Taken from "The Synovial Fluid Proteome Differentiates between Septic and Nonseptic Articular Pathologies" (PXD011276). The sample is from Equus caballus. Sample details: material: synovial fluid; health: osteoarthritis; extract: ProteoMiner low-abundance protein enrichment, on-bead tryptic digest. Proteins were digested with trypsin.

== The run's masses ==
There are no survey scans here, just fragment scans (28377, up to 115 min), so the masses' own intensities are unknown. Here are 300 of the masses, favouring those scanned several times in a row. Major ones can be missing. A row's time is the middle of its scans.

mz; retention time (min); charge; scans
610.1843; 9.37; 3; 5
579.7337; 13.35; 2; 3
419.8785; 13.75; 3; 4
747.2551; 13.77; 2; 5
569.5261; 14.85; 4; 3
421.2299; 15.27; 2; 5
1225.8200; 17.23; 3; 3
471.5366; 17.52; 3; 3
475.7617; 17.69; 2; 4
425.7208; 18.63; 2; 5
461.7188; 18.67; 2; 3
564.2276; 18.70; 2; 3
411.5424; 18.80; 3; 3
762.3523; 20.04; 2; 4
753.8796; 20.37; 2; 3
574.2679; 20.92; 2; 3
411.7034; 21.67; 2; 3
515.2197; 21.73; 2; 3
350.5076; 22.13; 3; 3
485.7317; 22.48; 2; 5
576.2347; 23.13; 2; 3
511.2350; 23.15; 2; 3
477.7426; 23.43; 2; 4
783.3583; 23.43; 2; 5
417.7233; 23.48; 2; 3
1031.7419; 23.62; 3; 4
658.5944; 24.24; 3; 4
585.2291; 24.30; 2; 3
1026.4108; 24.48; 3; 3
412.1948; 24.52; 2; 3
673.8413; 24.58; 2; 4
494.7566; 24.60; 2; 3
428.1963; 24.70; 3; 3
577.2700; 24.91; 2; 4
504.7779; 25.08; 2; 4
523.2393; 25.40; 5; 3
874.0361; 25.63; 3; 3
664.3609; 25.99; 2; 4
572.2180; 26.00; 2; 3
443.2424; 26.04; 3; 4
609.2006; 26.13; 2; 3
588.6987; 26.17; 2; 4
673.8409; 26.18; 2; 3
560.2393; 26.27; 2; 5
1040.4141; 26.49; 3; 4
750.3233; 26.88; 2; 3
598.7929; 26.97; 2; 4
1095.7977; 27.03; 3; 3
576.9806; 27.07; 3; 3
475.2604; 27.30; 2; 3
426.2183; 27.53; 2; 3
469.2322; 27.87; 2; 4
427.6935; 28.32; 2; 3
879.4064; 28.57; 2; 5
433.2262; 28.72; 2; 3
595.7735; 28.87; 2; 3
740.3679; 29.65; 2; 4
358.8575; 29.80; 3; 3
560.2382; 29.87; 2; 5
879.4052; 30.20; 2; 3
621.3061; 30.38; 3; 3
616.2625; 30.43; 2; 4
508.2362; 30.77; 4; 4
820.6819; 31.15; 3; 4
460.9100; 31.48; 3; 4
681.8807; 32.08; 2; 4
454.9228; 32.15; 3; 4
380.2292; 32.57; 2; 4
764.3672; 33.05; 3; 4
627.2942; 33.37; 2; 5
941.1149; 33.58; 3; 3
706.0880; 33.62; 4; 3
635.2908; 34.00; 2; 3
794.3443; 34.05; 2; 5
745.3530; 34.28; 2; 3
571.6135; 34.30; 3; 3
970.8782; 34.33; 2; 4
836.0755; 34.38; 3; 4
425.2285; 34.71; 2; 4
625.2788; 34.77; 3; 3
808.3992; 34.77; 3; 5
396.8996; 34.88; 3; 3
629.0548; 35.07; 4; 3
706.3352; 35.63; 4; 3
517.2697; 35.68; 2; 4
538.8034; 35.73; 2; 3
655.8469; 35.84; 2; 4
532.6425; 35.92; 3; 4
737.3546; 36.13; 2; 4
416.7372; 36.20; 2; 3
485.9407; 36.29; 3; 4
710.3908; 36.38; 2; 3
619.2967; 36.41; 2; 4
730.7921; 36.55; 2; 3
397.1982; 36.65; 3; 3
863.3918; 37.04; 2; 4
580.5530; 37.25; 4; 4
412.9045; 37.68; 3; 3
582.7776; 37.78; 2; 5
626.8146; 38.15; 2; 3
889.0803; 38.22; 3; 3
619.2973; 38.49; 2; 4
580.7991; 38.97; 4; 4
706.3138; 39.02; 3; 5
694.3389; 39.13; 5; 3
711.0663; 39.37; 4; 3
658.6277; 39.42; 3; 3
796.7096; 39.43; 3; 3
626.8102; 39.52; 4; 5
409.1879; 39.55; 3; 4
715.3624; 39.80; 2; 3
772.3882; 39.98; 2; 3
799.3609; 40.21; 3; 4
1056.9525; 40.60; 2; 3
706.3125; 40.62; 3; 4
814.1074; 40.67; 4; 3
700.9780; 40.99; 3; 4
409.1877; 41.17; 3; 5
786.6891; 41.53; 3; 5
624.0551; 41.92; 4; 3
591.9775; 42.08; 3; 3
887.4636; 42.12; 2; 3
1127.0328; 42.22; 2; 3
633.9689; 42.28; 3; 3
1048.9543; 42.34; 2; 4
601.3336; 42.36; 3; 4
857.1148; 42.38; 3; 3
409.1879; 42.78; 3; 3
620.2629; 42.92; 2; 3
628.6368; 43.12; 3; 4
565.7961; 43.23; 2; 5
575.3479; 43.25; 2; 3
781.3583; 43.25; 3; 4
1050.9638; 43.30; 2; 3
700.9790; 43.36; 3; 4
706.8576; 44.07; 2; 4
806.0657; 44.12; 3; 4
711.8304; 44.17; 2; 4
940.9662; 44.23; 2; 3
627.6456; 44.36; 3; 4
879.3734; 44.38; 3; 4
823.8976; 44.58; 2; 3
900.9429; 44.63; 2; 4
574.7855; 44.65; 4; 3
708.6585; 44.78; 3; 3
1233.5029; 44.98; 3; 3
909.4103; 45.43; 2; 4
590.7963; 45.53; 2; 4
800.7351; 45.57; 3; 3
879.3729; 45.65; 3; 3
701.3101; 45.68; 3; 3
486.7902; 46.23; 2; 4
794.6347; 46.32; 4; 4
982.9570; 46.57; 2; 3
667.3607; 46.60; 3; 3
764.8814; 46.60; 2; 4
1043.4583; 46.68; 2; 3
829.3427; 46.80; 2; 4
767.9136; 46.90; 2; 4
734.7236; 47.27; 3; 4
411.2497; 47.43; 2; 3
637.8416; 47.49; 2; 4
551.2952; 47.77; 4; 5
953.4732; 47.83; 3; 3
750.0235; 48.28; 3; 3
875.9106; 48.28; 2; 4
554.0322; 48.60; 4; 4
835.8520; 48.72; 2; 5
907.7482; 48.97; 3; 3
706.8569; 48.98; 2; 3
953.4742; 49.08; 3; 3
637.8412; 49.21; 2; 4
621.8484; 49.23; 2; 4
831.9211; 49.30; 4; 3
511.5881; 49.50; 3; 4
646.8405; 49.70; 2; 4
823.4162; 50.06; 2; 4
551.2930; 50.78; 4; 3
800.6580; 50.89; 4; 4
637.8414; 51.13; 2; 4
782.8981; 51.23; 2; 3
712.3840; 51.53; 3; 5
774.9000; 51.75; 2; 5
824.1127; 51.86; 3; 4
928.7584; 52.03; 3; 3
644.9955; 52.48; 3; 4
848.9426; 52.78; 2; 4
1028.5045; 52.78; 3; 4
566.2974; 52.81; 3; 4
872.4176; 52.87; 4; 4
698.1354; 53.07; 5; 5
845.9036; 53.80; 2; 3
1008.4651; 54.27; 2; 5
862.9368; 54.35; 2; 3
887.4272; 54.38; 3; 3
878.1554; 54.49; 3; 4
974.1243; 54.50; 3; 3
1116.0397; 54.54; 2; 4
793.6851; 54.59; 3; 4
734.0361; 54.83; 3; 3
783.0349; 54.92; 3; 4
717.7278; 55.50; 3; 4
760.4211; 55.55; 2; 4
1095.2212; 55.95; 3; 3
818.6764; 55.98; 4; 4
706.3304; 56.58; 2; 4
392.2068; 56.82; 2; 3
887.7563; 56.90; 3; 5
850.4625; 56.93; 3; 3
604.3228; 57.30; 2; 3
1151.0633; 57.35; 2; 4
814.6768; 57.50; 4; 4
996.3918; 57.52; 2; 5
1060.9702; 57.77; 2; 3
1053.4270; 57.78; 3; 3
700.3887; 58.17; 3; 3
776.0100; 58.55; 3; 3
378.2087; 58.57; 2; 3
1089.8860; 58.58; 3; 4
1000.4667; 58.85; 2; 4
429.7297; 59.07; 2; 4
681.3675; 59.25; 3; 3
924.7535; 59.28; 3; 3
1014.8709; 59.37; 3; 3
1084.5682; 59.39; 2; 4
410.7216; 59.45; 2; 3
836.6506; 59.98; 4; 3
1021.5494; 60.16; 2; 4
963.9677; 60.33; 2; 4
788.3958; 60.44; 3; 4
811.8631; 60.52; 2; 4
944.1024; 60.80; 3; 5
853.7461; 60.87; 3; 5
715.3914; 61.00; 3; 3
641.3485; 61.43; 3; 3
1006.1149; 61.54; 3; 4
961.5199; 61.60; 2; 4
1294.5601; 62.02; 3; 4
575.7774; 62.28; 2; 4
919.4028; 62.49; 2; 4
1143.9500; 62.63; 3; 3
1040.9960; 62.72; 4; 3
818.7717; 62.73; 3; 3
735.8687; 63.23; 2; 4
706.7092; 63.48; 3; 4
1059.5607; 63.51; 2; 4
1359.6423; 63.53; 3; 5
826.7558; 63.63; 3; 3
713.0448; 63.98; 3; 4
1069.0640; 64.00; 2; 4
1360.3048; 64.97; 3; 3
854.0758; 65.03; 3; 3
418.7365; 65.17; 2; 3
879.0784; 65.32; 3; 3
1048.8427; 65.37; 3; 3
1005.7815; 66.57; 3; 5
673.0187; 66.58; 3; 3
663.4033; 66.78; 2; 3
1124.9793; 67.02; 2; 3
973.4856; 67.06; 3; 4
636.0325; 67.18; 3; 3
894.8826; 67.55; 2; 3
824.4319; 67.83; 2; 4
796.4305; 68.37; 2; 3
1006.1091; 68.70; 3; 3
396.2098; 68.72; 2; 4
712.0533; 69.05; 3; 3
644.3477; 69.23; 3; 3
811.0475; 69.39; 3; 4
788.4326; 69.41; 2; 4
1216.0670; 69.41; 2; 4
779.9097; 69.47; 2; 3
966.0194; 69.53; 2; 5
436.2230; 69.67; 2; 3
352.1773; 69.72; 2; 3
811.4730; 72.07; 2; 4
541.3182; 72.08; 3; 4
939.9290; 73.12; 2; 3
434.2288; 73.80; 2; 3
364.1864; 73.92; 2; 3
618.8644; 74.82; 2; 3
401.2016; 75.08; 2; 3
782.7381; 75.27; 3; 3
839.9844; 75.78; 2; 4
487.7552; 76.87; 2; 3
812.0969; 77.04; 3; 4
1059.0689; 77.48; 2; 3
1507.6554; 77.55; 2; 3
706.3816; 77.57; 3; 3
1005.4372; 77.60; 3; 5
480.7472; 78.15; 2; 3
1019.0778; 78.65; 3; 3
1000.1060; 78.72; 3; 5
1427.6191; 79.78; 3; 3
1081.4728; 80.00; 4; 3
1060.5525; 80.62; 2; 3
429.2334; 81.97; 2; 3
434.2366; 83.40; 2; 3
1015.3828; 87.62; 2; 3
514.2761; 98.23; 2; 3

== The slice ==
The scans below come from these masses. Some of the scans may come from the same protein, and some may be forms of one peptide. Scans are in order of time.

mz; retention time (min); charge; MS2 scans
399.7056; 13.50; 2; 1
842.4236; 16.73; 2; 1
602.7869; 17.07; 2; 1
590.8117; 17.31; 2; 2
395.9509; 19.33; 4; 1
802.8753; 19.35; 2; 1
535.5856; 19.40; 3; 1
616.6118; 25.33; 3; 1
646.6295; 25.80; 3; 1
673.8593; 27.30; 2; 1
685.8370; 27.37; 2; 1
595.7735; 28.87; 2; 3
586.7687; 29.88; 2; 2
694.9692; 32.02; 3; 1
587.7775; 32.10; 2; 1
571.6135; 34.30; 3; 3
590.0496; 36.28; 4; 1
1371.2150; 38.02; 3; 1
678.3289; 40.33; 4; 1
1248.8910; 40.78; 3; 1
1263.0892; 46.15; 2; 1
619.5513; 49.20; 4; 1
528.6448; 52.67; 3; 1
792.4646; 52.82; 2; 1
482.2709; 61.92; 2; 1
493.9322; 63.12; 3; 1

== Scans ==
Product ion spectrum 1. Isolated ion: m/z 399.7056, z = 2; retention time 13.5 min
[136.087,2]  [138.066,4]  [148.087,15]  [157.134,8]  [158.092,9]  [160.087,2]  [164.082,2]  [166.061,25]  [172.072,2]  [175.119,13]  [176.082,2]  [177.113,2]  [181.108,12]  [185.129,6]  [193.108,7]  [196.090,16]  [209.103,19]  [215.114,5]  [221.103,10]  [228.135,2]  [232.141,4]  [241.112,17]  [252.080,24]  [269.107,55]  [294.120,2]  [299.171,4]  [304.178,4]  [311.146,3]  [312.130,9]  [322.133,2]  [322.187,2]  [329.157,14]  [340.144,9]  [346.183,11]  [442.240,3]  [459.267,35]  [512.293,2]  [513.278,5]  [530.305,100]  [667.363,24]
Peaks accounted for:
ion	m/z
y_1 +R	175.119
y_2 +G	232.141
y_3 +N	346.183
y_4 +I	459.267
y_5 +A	530.305
y_6 +H	667.363
b_2 +MH	269.107
b_3 +A	340.144
y_1-NH3	158.092
y_2-NH3	215.114
y_3-NH3	329.157
y_4-NH3	442.240
y_5-NH3	513.278
b_3-H2O	322.133
a_2	241.112
int(AI-CO)	157.134
int(NG)	172.072
int(HA-CO)	181.108
int(AI)	185.129
int(HA)	209.103
int(IN)	228.135
int(AIN)	299.171
int(HAI)	322.187
Possible sequences:
1. MHAINGR, confident

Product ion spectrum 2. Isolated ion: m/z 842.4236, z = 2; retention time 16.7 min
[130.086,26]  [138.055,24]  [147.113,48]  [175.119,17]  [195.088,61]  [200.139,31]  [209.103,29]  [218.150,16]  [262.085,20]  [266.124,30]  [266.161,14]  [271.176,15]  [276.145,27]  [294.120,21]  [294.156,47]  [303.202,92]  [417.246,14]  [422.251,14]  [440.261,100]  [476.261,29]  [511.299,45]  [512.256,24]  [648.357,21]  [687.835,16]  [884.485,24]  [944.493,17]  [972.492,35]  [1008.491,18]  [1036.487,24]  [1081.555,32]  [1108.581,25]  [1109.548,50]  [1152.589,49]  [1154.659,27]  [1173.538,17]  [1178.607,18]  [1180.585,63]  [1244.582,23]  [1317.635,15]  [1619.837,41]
Peaks accounted for:
ion	m/z
y_1 +K	147.113
y_3 +GV	303.202
y_4 +H	440.261
y_5 +A	511.299
y_6 +H	648.357
y_10	1108.581
b_2 +NM(+15.99)	262.085
b_9	1036.487
b_10 +H	1173.538
b_11 +A	1244.582
y_1-NH3	130.086
y_4-H2O	422.251
b_5-CH4SO	512.256
b_9-CH4SO	972.492
b_10-CH4SO	1109.548
b_11-CH4SO	1180.585
b_12-CH4SO	1317.635
a_9	1008.491
int(AHG)	266.124
int(HGV)	294.156
Possible sequences:
1. NM(+15.99)ASRPYSIHAHGVK, confident

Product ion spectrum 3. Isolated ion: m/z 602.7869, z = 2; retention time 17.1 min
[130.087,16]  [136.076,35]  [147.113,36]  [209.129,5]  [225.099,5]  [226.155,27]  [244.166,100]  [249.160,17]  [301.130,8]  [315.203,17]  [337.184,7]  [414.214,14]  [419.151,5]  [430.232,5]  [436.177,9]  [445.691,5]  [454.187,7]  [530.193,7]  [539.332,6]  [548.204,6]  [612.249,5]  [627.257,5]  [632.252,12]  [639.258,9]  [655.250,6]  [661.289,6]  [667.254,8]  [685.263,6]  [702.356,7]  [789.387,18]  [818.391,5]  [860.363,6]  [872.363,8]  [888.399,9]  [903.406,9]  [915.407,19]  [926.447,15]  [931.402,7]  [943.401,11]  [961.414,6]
Peaks accounted for:
ion	m/z
y_1 +K	147.113
y_2 +P	244.166
y_3 +A	315.203
y_4 +D(+23.96)	454.187
b_3 +IYH	414.214
b_7++	445.691
b_8 +A	961.414
y_1-NH3	130.087
y_2-H2O	226.155
y_4-H2O	436.177
b_7-H2O	872.363
b_8-H2O	943.401
a_2	249.160
int(HS)	225.099
int(YH)	301.130
imm. Y	136.076
Possible sequences:
1. IYHSHIDAPK and an aluminium ion in place of three protons (+23.958 Da), position not fixed by the fragments, probable

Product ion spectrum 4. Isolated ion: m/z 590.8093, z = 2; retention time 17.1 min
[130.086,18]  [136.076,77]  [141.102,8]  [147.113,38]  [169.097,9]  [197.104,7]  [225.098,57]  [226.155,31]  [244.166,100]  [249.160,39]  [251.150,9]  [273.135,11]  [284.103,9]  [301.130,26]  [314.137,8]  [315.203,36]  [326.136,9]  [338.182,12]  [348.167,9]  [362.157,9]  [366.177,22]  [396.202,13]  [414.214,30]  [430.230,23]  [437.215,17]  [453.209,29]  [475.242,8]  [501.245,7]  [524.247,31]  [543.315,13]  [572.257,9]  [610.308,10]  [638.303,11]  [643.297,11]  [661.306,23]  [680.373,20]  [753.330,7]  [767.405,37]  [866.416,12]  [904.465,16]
Compared with scan 3, this peptide measures about 23.96 Da lighter. Recurring here: scan 3's b_3, y_1, y_2 and y_3. Moved by the same mass: that scan's y_4 to 430.230.
Peaks accounted for:
ion	m/z
y_1 +K	147.113
y_2 +P	244.166
y_3 +A	315.203
y_4 +D	430.230
y_5 +I	543.315
y_6 +H	680.373
y_7 +S	767.405
y_8 +H	904.465
b_3 +IYH	414.214
b_4 +S	501.245
b_5 +H	638.303
b_7 +ID	866.416
y_1-NH3	130.086
y_2-H2O	226.155
b_3-H2O	396.202
a_2	249.160
a_5	610.308
int(AP-CO)	141.102
int(AP)	169.097
int(HS-CO)	197.104
int(HS)	225.098
int(HI)	251.150
int(YH-CO)	273.135
int(YH)	301.130
int(SHI)	338.182
int(HSH)	362.157
int(HID)	366.177
int(HIDA)	437.215
int(SHID)	453.209
int(HSHI)	475.242
imm. Y	136.076
Possible sequences:
1. IYHSHIDAPK, confident

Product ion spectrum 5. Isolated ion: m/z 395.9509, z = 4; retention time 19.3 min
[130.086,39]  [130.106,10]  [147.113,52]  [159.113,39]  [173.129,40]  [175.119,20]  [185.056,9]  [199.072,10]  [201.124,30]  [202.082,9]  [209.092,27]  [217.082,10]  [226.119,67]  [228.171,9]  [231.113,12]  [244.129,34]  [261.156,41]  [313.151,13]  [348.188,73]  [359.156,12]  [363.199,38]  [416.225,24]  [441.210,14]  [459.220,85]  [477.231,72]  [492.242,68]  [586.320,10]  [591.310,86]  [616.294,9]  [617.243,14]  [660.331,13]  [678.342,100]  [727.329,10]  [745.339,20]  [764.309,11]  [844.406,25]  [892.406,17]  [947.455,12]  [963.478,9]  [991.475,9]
Peaks accounted for:
ion	m/z
y_1 +K	147.113
y_2 +N	261.156
y_3 +S	348.188
y_4 +E	477.231
b_2 +VK	228.171
b_5 +KDD	586.320
b_7 +EE	844.406
b_8 +F	991.475
y_1-NH3	130.086
y_2-NH3	244.129
y_4-H2O	459.220
a_8	963.478
int(KDD)	359.156
Possible sequences:
1. VKKDDEEFIESNK, confident

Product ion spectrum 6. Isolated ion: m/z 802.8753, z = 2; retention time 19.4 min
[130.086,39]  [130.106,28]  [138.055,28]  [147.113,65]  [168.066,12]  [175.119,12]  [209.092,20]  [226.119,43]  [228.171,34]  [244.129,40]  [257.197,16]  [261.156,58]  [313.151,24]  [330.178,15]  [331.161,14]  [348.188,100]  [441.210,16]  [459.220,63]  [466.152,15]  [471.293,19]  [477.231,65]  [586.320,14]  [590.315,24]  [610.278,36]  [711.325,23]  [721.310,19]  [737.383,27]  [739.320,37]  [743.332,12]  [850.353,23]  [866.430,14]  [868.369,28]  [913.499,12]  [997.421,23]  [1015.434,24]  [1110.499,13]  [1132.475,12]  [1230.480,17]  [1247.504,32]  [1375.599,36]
Relative to scan 5, the neutral mass is about 23.96 Da heavier. Shared peaks include that scan's b_2, y_1, y_2, y_3 and y_4. Moved by the same mass: that scan's b_5 to 610.278, b_7 to 868.369, b_8 to 1015.434.
Peaks accounted for:
ion	m/z
y_1 +K	147.113
y_2 +N	261.156
y_3 +S	348.188
y_4 +E	477.231
y_5 +I	590.315
y_6 +F	737.383
y_7 +E	866.430
y_9 +DE	1110.499
b_2 +VK	228.171
b_5 +KD(+23.96)D	610.278
b_6 +E	739.320
b_7 +E	868.369
b_8 +F	1015.434
y_1-NH3	130.086
y_2-NH3	244.129
y_3-H2O	330.178
y_3-NH3	331.161
y_4-H2O	459.220
b_6-H2O	721.310
b_7-H2O	850.353
b_8-H2O	997.421
a_6	711.325
int(KK)	257.197
Possible sequences:
1. VKKDDEEFIESNK + an aluminium ion in place of three protons (+23.958 Da) (site open), probable

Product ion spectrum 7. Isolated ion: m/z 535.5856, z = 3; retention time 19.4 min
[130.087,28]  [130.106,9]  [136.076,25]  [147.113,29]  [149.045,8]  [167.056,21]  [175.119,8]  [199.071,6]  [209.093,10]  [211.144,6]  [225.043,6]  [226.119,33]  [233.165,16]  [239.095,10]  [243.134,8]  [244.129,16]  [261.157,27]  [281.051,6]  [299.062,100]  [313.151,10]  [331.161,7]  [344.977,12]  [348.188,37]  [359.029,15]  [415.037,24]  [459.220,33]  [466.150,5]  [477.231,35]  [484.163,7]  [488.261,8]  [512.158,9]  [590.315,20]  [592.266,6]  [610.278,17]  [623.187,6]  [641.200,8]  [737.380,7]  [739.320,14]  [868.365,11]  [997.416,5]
The same neutral mass as scan 6, at another charge and at about the same time. Recurring here: that scan's b_6, b_7, y_1, y_2, y_3, y_4, y_5 and y_6.
Peaks accounted for:
ion	m/z
y_1 +K	147.113
y_2 +N	261.157
y_3 +S	348.188
y_4 +E	477.231
y_5 +I	590.315
y_6 +F	737.380
b_5	610.278
b_6 +E	739.320
b_7 +E	868.365
y_1-NH3	130.087
y_2-NH3	244.129
y_3-NH3	331.161
y_4-H2O	459.220
b_2-NH3	211.144
b_5-H2O	592.266
b_8-H2O	997.416
int(IE)	243.134
int(KD(+23.96)DE)	512.158
Possible sequences:
1. VKKDDEEFIESNK + an aluminium ion in place of three protons (+23.958 Da) (site open), probable

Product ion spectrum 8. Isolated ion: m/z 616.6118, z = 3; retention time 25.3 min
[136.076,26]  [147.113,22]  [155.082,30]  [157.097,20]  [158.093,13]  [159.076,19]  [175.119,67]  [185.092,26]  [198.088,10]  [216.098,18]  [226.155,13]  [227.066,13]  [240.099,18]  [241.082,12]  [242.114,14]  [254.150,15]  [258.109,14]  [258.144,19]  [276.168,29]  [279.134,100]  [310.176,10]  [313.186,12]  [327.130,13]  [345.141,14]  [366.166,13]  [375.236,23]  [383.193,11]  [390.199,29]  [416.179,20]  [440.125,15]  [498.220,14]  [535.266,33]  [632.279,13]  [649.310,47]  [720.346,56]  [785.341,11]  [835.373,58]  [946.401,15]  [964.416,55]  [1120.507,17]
Peaks accounted for:
ion	m/z
y_1 +R	175.119
y_2 +T	276.168
y_3 +V	375.236
y_4 +C(+57.02)	535.266
y_5 +N	649.310
y_6 +A	720.346
y_7 +D	835.373
y_8 +E	964.416
y_10 +GV	1120.507
b_2 +AS	159.076
b_4 +QE	416.179
b_8	785.341
y_1-NH3	158.093
y_5-NH3	632.279
y_8-H2O	946.401
int(PG)	155.082
int(GV)	157.097
int(SP)	185.092
int(SQ-H2O)	198.088
int(SQ)	216.098
int(QE-H2O)	240.099
int(SPG)	242.114
int(PGV)	254.150
int(QE)	258.109
int(SQE-H2O)	327.130
int(SQE)	345.141
int(PGVE)	383.193
int(PGVED)	498.220
Possible sequences:
1. ASQEQSPGVEDANC(+57.02)VTR, confident

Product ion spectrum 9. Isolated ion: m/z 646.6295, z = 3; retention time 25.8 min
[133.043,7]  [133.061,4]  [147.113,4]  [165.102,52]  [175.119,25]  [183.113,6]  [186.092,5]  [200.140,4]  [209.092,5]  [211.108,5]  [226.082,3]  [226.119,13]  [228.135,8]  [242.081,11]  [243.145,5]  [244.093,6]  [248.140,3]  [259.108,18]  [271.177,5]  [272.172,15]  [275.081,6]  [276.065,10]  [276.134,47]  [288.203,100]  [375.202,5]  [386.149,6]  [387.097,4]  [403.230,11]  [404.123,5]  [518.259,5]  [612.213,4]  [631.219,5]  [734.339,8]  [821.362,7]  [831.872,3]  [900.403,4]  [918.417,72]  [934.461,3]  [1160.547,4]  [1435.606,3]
Peaks accounted for:
ion	m/z
y_1 +R	175.119
y_2 +I	288.203
y_3 +D	403.230
y_4 +D	518.259
y_6 +SE	734.339
y_7 +S	821.362
y_8 +P	918.417
y_10 +NK	1160.547
y_12 +DC(+57.02)	1435.606
y_14++ +VQ	831.872
b_2 +FQ	276.134
b_3 +V	375.202
y_2-NH3	271.177
y_8-H2O	900.403
b_2-NH3	259.108
a_2	248.140
int(QV-CO)	200.140
int(QV)	228.135
int(NK)	243.145
int(QD)	244.093
int(C(+57.02)N)	275.081
int(DC(+57.02))	276.065
int(QDC(+57.02))	404.123
int(PSSEDD)	631.219
imm. C(cam)	133.043
Possible sequences:
1. FQVQDC(+57.02)NKPSSEDDIR, confident

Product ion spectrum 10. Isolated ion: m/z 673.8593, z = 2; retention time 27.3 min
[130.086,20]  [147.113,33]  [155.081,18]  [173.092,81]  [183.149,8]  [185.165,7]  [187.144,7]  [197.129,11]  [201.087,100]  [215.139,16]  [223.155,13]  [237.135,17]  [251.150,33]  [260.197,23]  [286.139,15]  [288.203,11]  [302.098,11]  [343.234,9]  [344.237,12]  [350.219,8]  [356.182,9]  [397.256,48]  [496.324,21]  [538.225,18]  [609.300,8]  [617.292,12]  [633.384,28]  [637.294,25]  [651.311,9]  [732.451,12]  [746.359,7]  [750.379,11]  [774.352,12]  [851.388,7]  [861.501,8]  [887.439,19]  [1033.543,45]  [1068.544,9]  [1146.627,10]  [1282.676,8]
Peaks accounted for:
ion	m/z
y_1 +K	147.113
y_2 +L	260.197
y_3 +H	397.256
y_4 +V	496.324
y_5 +H	633.384
y_6 +V	732.451
y_7 +E	861.501
y_9 +GD	1033.543
y_10 +I	1146.627
b_2 +AE	201.087
b_8	851.388
y_1-NH3	130.086
a_2	173.092
int(HL-CO)	223.155
int(VH)	237.135
int(HL)	251.150
int(IGD)	286.139
int(GDE)	302.098
int(VHL)	350.219
Possible sequences:
1. AEIGDEVHVHLK, confident

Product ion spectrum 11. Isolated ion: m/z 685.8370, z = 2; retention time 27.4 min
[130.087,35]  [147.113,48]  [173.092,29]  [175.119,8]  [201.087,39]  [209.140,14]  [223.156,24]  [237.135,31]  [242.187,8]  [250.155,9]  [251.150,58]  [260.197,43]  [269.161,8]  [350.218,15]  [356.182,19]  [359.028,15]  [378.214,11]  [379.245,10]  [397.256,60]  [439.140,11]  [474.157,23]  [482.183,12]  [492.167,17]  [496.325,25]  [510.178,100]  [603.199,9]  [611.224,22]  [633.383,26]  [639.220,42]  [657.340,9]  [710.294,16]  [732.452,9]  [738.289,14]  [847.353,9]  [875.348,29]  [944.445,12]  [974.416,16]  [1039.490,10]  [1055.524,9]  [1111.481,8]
Against scan 10, the neutral mass is about 23.96 Da heavier. Shared peaks include scan 10's b_2, y_1, y_2, y_3, y_4, y_5 and y_6. Moved by the same mass: scan 10's b_8 to 875.348.
Peaks accounted for:
ion	m/z
y_1 +K	147.113
y_2 +L	260.197
y_3 +H	397.256
y_4 +V	496.325
y_5 +H	633.383
y_6 +V	732.452
b_2 +AE	201.087
b_5 +IGD(+23.96)	510.178
b_6 +E	639.220
b_7 +V	738.289
b_8 +H	875.348
b_9 +V	974.416
b_10 +H	1111.481
y_1-NH3	130.087
y_2-H2O	242.187
y_3-H2O	379.245
y_9-H2O	1039.490
b_5-H2O	492.167
a_2	173.092
a_5	482.183
a_6	611.224
a_7	710.294
a_8	847.353
int(VH-CO)	209.140
int(HL-CO)	223.156
int(VH)	237.135
int(HL)	251.150
int(VHL)	350.218
int(EIGD(+23.96))	439.140
Possible sequences:
1. AEIGDEVHVHLK and an aluminium ion in place of three protons (+23.958 Da), position not fixed by the fragments, probable

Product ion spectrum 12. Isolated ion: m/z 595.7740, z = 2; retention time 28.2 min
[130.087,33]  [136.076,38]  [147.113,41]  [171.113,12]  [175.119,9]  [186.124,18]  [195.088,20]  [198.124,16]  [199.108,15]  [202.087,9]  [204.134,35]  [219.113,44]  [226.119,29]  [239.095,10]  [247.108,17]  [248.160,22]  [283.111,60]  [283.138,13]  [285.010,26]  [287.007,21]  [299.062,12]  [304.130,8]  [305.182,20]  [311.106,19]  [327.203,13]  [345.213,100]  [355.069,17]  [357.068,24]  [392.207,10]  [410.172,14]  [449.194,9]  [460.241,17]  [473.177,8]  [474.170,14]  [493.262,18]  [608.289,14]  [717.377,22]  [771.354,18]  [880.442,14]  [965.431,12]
Peaks accounted for:
ion	m/z
y_1 +K	147.113
y_2 +T	248.160
y_3 +P	345.213
y_4 +D	460.241
y_7 +SAV	717.377
y_8 +Y	880.442
b_2 +M(+15.99)Y	311.106
b_3 +Y	474.170
y_1-NH3	130.087
y_3-H2O	327.203
b_2-CH4SO	247.108
b_3-CH4SO	410.172
a_2	283.111
int(AV)	171.113
int(PT)	199.108
imm. Y	136.076
Possible sequences:
1. M(+15.99)YYSAVDPTK, confident

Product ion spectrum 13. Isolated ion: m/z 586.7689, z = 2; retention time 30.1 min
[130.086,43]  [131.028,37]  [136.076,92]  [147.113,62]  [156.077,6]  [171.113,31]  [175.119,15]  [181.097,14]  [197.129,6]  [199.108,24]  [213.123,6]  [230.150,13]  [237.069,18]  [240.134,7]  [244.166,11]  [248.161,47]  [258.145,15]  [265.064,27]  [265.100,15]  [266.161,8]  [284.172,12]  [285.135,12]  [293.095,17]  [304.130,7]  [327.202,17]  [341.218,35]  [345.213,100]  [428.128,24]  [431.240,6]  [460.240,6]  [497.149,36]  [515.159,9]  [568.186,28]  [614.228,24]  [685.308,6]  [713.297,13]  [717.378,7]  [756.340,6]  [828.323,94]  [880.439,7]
Peaks accounted for: no assignments
Possible sequences: none found

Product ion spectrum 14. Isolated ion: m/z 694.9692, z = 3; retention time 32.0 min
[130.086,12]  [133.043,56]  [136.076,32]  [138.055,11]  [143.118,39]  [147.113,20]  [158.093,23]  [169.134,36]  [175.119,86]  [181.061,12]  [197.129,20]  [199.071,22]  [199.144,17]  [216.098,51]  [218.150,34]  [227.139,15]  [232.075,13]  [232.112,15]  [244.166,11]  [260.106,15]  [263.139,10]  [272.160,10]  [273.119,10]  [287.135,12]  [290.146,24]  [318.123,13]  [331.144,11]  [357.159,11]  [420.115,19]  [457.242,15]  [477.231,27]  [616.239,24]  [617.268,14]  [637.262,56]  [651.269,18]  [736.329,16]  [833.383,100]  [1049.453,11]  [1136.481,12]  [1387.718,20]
Peaks accounted for:
ion	m/z
y_1 +K	147.113
y_2 +A	218.150
y_5 +GSD	477.231
y_6 +C(+57.02)	637.262
y_7 +V	736.329
y_8 +P	833.383
y_10 +SE	1049.453
y_11 +S	1136.481
b_2 +SQ	216.098
b_3 +A	287.135
b_5 +GL	457.242
b_6 +C(+57.02)	617.268
y_1-NH3	130.086
b_2-NH3	199.071
int(PV-CO)	169.134
int(PV)	197.129
int(C(+57.02)A)	232.075
int(C(+57.02)V-CO)	232.112
int(C(+57.02)V)	260.106
int(GLC(+57.02))	331.144
int(PVC(+57.02))	357.159
int(PVC(+57.02)GSD)	616.239
imm. C(cam)	133.043
Possible sequences:
1. SQAGLC(+57.02)VC(+57.02)ASSEPVC(+57.02)GSDAK, confident

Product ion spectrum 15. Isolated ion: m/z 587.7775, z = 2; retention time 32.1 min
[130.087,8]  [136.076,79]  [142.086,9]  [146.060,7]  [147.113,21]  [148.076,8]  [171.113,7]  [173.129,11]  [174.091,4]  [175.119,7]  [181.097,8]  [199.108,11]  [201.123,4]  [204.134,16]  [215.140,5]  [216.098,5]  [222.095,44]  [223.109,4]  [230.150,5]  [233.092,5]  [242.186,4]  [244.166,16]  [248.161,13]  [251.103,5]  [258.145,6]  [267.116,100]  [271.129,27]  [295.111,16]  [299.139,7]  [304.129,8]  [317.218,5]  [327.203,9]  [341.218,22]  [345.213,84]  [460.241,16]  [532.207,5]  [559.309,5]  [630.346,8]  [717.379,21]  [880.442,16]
Against scan 12, this peptide measures about 15.99 Da lighter. Recurring here: scan 12's y_1, y_2, y_3, y_4, y_7 and y_8. Moved by the same mass: scan 12's b_2 to 295.111.
Peaks accounted for:
ion	m/z
y_1 +K	147.113
y_2 +T	248.161
y_3 +P	345.213
y_4 +D	460.241
y_5 +V	559.309
y_6 +A	630.346
y_7 +S	717.379
y_8 +Y	880.442
b_2 +MY	295.111
y_1-NH3	130.087
y_2-H2O	230.150
y_3-H2O	327.203
a_2	267.116
int(AV)	171.113
int(PT-H2O)	181.097
int(PT)	199.108
int(YS-CO)	223.109
int(YS-H2O)	233.092
int(YS)	251.103
int(SAV)	258.145
imm. Y	136.076
Possible sequences:
1. MYYSAVDPTK, confident

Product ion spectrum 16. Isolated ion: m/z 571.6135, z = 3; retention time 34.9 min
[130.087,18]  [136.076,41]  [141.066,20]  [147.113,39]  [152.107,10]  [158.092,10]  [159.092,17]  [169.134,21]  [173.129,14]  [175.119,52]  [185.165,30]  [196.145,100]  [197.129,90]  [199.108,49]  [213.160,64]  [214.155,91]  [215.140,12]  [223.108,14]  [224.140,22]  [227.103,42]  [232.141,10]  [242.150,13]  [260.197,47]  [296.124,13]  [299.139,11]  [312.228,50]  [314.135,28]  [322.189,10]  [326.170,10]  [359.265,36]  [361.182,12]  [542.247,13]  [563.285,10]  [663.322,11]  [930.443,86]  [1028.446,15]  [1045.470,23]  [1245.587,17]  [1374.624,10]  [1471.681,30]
Peaks accounted for:
ion	m/z
y_1 +R	175.119
y_3 +GE	361.182
y_7	930.443
y_8 +N(+0.98)	1045.470
y_10 +SL	1245.587
y_11 +E	1374.624
y_12 +P	1471.681
b_2 +QL	242.150
y_1-NH3	158.092
y_5-NH3	663.322
y_8-NH3	1028.446
b_2-H2O	224.140
a_2	214.155
int(PES-H2O)	296.124
int(PES)	314.135
int(PESLN(+0.98))	542.247
imm. Y	136.076
Possible sequences:
1. QLPESLN(+0.98)SYYRGER, confident

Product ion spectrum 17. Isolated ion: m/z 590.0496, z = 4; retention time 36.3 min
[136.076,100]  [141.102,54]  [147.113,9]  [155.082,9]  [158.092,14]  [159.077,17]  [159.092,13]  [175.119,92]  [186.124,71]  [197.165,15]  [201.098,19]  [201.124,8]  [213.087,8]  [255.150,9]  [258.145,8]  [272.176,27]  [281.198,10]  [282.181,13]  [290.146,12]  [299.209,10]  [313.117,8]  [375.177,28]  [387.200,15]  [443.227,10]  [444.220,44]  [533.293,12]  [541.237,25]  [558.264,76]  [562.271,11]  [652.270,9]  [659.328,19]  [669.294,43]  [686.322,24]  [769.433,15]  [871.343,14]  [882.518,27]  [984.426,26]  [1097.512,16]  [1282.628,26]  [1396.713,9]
Peaks accounted for:
ion	m/z
y_1 +R	175.119
y_2 +D	290.146
y_3 +P	387.200
y_4 +G	444.220
y_5 +N	558.264
y_6 +Q	686.322
b_1 +(+57.02)-K	186.124
b_2 +L	299.209
b_11	1282.628
y_1-NH3	158.092
y_5-NH3	541.237
y_6-NH3	669.294
b_2-H2O	281.198
b_2-NH3	282.181
b_2-H2O++	141.102
int(GP)	155.082
int(IS)	201.124
int(PD)	213.087
imm. Y	136.076
Possible sequences:
1. (+57.02)-KLISVDTEHSDIYLQNGPDR, possible

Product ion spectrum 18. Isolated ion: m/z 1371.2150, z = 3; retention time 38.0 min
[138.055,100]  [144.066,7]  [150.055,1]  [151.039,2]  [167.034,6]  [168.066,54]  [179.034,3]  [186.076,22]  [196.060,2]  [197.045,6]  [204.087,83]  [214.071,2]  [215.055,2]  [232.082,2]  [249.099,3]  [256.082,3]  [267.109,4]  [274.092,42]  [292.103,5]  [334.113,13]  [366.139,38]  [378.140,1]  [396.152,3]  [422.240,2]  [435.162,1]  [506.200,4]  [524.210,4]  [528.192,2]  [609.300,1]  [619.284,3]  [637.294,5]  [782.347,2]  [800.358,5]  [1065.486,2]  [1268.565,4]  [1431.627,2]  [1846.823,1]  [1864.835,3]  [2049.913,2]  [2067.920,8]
Peaks accounted for:
ion	m/z
y_3 +FQK	422.240
y_9	1065.486
b_2 +EH	267.109
b_3 +E	396.152
b_5 +GA	524.210
b_6 +I	637.294
b_7 +Y	800.358
b_2-H2O	249.099
b_3-H2O	378.140
b_4-H2O	435.162
b_5-H2O	506.200
b_6-H2O	619.284
b_7-H2O	782.347
a_6	609.300
HexNAc fragment oxonium	138.055
HexNAc fragment oxonium	144.066
HexNAc-2H2O oxonium	168.066
HexNAc-H2O oxonium	186.076
HexNAc oxonium	204.087
NeuAc-H2O oxonium	274.092
NeuAc oxonium	292.103
HexHexNAc oxonium	366.139
Hex2HexNAc oxonium	528.192
Y0	1864.835
Y1	2067.920
Possible sequences:
1. EHEGAIYPDN(+2245.80)TTDFQK isolated at M+1, probable

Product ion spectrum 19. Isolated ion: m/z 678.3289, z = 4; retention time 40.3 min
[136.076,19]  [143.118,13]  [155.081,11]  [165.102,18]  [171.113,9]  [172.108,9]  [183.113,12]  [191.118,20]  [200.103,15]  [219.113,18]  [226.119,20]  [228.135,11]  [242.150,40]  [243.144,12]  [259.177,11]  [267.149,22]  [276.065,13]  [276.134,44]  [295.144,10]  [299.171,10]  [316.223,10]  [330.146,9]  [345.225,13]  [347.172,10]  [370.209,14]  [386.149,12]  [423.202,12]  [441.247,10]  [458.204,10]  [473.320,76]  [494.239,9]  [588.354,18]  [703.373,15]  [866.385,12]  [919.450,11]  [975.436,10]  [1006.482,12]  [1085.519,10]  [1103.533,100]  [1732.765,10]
Peaks accounted for:
ion	m/z
y_4	473.320
y_6 +DD	703.373
y_8 +SE	919.450
y_9 +S	1006.482
y_10 +P	1103.533
b_3 +AGL	242.150
b_4 +Q	370.209
b_5 +A	441.247
y_3-NH3++	172.108
y_10-H2O	1085.519
y_15-NH3++	866.385
int(GL-CO)	143.118
int(GL)	171.113
int(AF-CO)	191.118
int(QA)	200.103
int(AF)	219.113
int(QV)	228.135
int(NK)	243.144
int(FF-CO)	267.149
int(DC(+57.02))	276.065
int(FQ)	276.134
int(FF)	295.144
int(GLQ)	299.171
int(QAF)	347.172
int(FFQ)	423.202
int(QAFF)	494.239
Possible sequences:
1. AGLQAFFQVQDC(+57.02)NKPSSEDDIRGK, probable

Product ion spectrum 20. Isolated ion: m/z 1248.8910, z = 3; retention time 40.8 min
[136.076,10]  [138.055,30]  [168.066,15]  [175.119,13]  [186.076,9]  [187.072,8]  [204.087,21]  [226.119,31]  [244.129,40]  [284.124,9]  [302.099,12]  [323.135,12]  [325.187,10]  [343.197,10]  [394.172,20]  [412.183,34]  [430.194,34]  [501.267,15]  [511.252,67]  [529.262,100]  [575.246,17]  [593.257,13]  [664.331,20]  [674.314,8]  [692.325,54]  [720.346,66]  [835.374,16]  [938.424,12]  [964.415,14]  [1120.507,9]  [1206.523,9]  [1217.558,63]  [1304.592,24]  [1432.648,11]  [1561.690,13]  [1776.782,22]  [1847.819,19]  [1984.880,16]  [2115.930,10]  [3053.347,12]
Compared with scan 8, this peptide measures about 1896.84 Da heavier. Shared peaks include scan 8's y_1, y_6, y_7, y_8 and y_10.
Peaks accounted for:
ion	m/z
y_1 +R	175.119
y_6	720.346
y_7 +D	835.374
y_8 +E	964.415
y_10 +GV	1120.507
y_11 +P	1217.558
y_12 +S	1304.592
y_13 +Q	1432.648
y_14 +E	1561.690
y_16 +SQ	1776.782
y_17 +A	1847.819
y_18 +H	1984.880
y_19 +M	2115.930
y_27	3053.347
b_2 +AD	187.072
b_3 +D	302.099
b_4 +K	430.194
b_5 +V	529.262
b_6 +Y	692.325
b_4-H2O	412.183
b_5-H2O	511.252
b_6-H2O	674.314
a_5	501.267
a_6	664.331
int(DK)	244.129
int(PGE)	284.124
int(DKV)	343.197
int(PGEQY)	575.246
imm. Y	136.076
Possible sequences:
1. ADDKVYPGEQYTYVMHASQEQSPGVEDANC(+57.02)VTR, confident

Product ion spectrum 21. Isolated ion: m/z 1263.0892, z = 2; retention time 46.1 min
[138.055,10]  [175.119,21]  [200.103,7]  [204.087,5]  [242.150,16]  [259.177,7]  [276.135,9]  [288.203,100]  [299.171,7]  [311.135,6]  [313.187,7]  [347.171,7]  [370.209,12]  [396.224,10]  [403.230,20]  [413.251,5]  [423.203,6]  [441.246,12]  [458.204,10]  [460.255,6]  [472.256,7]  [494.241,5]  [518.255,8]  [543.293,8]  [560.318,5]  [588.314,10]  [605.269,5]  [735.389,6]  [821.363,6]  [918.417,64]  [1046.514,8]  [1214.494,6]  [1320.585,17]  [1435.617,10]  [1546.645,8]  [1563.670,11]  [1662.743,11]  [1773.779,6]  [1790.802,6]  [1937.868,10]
Compared with scan 19, this peptide measures about 185.12 Da lighter. Recurring here: that scan's b_3, b_4 and b_5. Shifted by that mass: that scan's y_4 to 288.203 (y_2 here), y_6 to 518.255 (y_4 here), y_9 to 821.363 (y_7 here), y_10 to 918.417 (y_8 here).
Peaks accounted for:
ion	m/z
y_1 +R	175.119
y_2 +I	288.203
y_3 +D	403.230
y_4 +D	518.255
y_7 +SSE	821.363
y_8 +P	918.417
y_9 +K	1046.514
y_11 +C(+57.02)N	1320.585
y_12 +D	1435.617
y_13 +Q	1563.670
y_14 +V	1662.743
y_15 +Q	1790.802
y_16 +F	1937.868
b_3 +AGL	242.150
b_4 +Q	370.209
b_5 +A	441.246
b_6 +F	588.314
b_7 +F	735.389
y_13-NH3	1546.645
y_15-NH3	1773.779
a_5	413.251
a_6	560.318
int(QA)	200.103
int(FQ)	276.135
int(GLQ)	299.171
int(LQA)	313.187
int(QAF)	347.171
int(FFQ)	423.203
int(LQAF)	460.255
int(QAFF)	494.241
Possible sequences:
1. AGLQAFFQVQDC(+57.02)NKPSSEDDIR, confident

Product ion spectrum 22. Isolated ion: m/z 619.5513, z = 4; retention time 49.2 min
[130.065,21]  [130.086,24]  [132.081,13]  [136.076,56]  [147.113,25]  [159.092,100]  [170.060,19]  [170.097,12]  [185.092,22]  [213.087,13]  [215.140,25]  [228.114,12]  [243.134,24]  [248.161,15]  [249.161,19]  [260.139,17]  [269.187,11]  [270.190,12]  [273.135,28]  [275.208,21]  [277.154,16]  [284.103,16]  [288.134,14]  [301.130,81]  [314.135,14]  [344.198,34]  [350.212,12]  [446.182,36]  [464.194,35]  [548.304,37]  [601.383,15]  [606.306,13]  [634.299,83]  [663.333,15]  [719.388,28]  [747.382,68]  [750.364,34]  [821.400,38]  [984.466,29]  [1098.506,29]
Peaks accounted for:
ion	m/z
y_1 +K	147.113
y_2 +K	275.208
y_5 +SGE	548.304
y_6 +D	663.333
y_7 +S	750.364
y_8 +A	821.400
y_9 +Y	984.466
y_10 +N	1098.506
b_2 +HY	301.130
b_3 +Y	464.194
b_5 +IG	634.299
b_6 +I	747.382
y_1-NH3	130.086
b_3-H2O	446.182
a_2	273.135
a_5	606.306
a_6	719.388
int(IE-CO)	215.140
int(IE)	243.134
int(YI-CO)	249.161
int(TW-CO)	260.139
int(YI)	277.154
int(TW)	288.134
imm. Y	136.076
imm. W	159.092
Possible sequences:
1. HYYIGIIETTWNYASDSGEKK, confident

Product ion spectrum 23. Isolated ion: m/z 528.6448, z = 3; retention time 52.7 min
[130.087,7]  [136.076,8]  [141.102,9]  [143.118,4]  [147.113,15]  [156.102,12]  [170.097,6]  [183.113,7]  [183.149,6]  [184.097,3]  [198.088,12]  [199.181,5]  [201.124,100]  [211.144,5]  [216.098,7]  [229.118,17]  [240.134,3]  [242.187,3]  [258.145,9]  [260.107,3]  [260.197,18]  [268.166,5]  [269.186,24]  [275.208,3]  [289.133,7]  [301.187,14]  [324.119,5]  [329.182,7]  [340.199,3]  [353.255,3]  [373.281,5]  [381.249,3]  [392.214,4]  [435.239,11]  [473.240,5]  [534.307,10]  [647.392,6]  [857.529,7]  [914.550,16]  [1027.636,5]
Peaks accounted for:
ion	m/z
y_1 +K	147.113
y_2 +K	275.208
y_3 +C(+57.02)	435.239
y_4 +V	534.307
y_5 +I	647.392
y_7 +PL	857.529
y_8 +G	914.550
y_9 +I	1027.636
b_2 +DI	229.118
y_1-NH3	130.087
a_2	201.124
int(PL-CO)	183.149
int(ASG-H2O)	198.088
int(PL)	211.144
int(ASG)	216.098
int(SGL-H2O)	240.134
int(SGL)	258.145
int(VC(+57.02))	260.107
int(IGP)	268.166
int(C(+57.02)K)	289.133
int(IASG)	329.182
int(LIGP)	381.249
Possible sequences:
1. DIASGLIGPLIVC(+57.02)KK, confident

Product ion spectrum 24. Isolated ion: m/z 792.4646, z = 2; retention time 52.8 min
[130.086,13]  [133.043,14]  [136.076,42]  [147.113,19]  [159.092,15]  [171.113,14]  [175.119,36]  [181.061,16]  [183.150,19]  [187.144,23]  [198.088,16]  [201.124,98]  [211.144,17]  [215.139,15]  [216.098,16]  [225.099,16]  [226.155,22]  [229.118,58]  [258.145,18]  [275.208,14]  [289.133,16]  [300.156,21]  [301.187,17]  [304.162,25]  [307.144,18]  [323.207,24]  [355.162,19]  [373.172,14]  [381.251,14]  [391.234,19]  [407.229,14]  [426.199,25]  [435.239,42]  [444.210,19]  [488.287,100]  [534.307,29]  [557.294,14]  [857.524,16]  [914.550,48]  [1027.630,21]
The same neutral mass as scan 23, at another charge and at about the same time. Recurring here: that scan's b_2, y_1, y_2, y_3, y_4, y_7, y_8 and y_9.
Peaks accounted for:
ion	m/z
y_1 +K	147.113
y_2 +K	275.208
y_3 +C(+57.02)	435.239
y_4 +V	534.307
y_7 +PLI	857.524
y_8 +G	914.550
y_9 +I	1027.630
b_2 +DI	229.118
b_3 +A	300.156
b_5 +SG	444.210
b_6 +L	557.294
y_1-NH3	130.086
b_5-H2O	426.199
a_2	201.124
int(GL)	171.113
int(PL-CO)	183.150
int(ASG-H2O)	198.088
int(PL)	211.144
int(ASG)	216.098
int(SGL)	258.145
int(C(+57.02)K)	289.133
int(LIGP)	381.251
imm. C(cam)	133.043
Possible sequences:
1. DIASGLIGPLIVC(+57.02)KK, confident

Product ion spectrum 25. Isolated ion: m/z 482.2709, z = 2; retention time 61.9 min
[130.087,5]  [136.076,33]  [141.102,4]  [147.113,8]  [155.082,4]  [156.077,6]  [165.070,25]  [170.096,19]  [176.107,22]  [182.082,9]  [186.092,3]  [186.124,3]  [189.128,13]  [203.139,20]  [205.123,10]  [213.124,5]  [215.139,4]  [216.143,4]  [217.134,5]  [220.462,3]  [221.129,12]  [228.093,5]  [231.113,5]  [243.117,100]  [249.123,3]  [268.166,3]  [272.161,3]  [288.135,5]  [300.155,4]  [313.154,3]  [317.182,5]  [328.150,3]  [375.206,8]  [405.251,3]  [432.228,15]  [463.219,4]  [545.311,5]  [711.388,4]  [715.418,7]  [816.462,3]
Peaks accounted for:
ion	m/z
y_1 +K	147.113
y_3 +PM	375.206
y_4 +G	432.228
y_5 +I	545.311
y_7 +GL	715.418
y_8 +T	816.462
b_2 +FT	249.123
y_1-NH3	130.087
b_2-H2O	231.113
b_3-H2O	288.135
a_2	221.129
Possible sequences:
1. FTGLIGPMK, confident

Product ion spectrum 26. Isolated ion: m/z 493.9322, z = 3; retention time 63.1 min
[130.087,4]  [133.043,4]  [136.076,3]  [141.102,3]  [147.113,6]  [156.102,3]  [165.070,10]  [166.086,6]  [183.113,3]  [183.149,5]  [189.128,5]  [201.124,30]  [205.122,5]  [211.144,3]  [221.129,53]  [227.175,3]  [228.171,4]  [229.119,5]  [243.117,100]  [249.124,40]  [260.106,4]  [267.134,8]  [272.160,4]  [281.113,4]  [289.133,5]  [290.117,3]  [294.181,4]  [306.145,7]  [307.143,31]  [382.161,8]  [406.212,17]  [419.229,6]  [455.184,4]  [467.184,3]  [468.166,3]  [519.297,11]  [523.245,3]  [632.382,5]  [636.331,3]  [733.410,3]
Peaks accounted for:
ion	m/z
y_1 +K	147.113
y_2 +C(+57.02)	307.143
y_3 +V	406.212
y_4 +I	519.297
y_5 +L	632.382
b_5	468.166
y_1-NH3	130.087
y_2-H2O	289.133
y_2-NH3	290.117
imm. C(cam)	133.043
Possible sequences:
1. DIASGLIGPLIVC(+57.02)K + an aluminium ion in place of three protons (+23.958 Da) (site open), possible

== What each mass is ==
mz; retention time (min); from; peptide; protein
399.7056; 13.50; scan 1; MHAINGR; Ceruloplasmin (F6PQ46)
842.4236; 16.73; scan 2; NM(+15.99)ASRPYSIHAHGVK; Ceruloplasmin (F6PQ46)
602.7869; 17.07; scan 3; IYHSHIDAPK plus an aluminium ion in place of three protons (+23.958 Da), site not determined; Ceruloplasmin (F6PQ46)
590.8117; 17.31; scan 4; IYHSHIDAPK; Ceruloplasmin (F6PQ46)
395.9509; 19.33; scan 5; VKKDDEEFIESNK; Ceruloplasmin (F6PQ46)
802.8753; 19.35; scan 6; VKKDDEEFIESNK with an aluminium ion in place of three protons (+23.958 Da); the site is not settled; Ceruloplasmin (F6PQ46)
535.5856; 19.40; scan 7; VKKDDEEFIESNK + an aluminium ion in place of three protons (+23.958 Da) (site open); Ceruloplasmin (F6PQ46)
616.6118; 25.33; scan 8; ASQEQSPGVEDANC(+57.02)VTR; Ceruloplasmin (F6PQ46)
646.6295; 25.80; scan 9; FQVQDC(+57.02)NKPSSEDDIR; Ceruloplasmin (F6PQ46)
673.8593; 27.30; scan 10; AEIGDEVHVHLK; Ceruloplasmin (F6PQ46)
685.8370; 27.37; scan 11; AEIGDEVHVHLK and an aluminium ion in place of three protons (+23.958 Da), position not fixed by the fragments; Ceruloplasmin (F6PQ46)
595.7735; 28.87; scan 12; M(+15.99)YYSAVDPTK; Ceruloplasmin (F6PQ46)
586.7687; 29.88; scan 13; not assigned; -
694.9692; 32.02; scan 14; SQAGLC(+57.02)VC(+57.02)ASSEPVC(+57.02)GSDAK; HTRA1
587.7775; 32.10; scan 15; MYYSAVDPTK; Ceruloplasmin (F6PQ46)
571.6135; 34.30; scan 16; QLPESLN(+0.98)SYYRGER; Ceruloplasmin (F6PQ46)
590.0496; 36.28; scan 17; (+57.02)-KLISVDTEHSDIYLQNGPDR (only a guess); Ceruloplasmin (F6PQ46), if the peptide is right
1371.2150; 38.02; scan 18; EHEGAIYPDN(+2245.80)TTDFQK isolated at M+1; Ceruloplasmin (F6PQ46)
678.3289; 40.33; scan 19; AGLQAFFQVQDC(+57.02)NKPSSEDDIRGK; Ceruloplasmin (F6PQ46)
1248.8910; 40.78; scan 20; ADDKVYPGEQYTYVMHASQEQSPGVEDANC(+57.02)VTR; Ceruloplasmin (F6PQ46)
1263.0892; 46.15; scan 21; AGLQAFFQVQDC(+57.02)NKPSSEDDIR; Ceruloplasmin (F6PQ46)
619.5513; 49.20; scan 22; HYYIGIIETTWNYASDSGEKK; Ceruloplasmin (F6PQ46)
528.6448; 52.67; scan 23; DIASGLIGPLIVC(+57.02)KK; Ceruloplasmin (F6PQ46)
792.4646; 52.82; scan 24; DIASGLIGPLIVC(+57.02)KK; Ceruloplasmin (F6PQ46)
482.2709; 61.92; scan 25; FTGLIGPMK; Ceruloplasmin (F6PQ46)
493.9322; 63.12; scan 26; DIASGLIGPLIVC(+57.02)K and an aluminium ion in place of three protons (+23.958 Da), position not fixed by the fragments (only a guess); Ceruloplasmin (F6PQ46), if the peptide is right

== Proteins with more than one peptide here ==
- Scans 1, 2, 3, 4, 5, 6, 7, 8, 9, 10, 11, 12, 15, 16, 18, 19, 20, 21, 22, 23, 24 and 25: 16 peptides of Ceruloplasmin (CP, F6PQ46). These scans cover residues 22-42, 98-109, 128-201, 345-368, 537-546, 549-557, 719-732, 826-840 and 943-962 of its 1066 residues. Scans 17 and 26 may belong here too.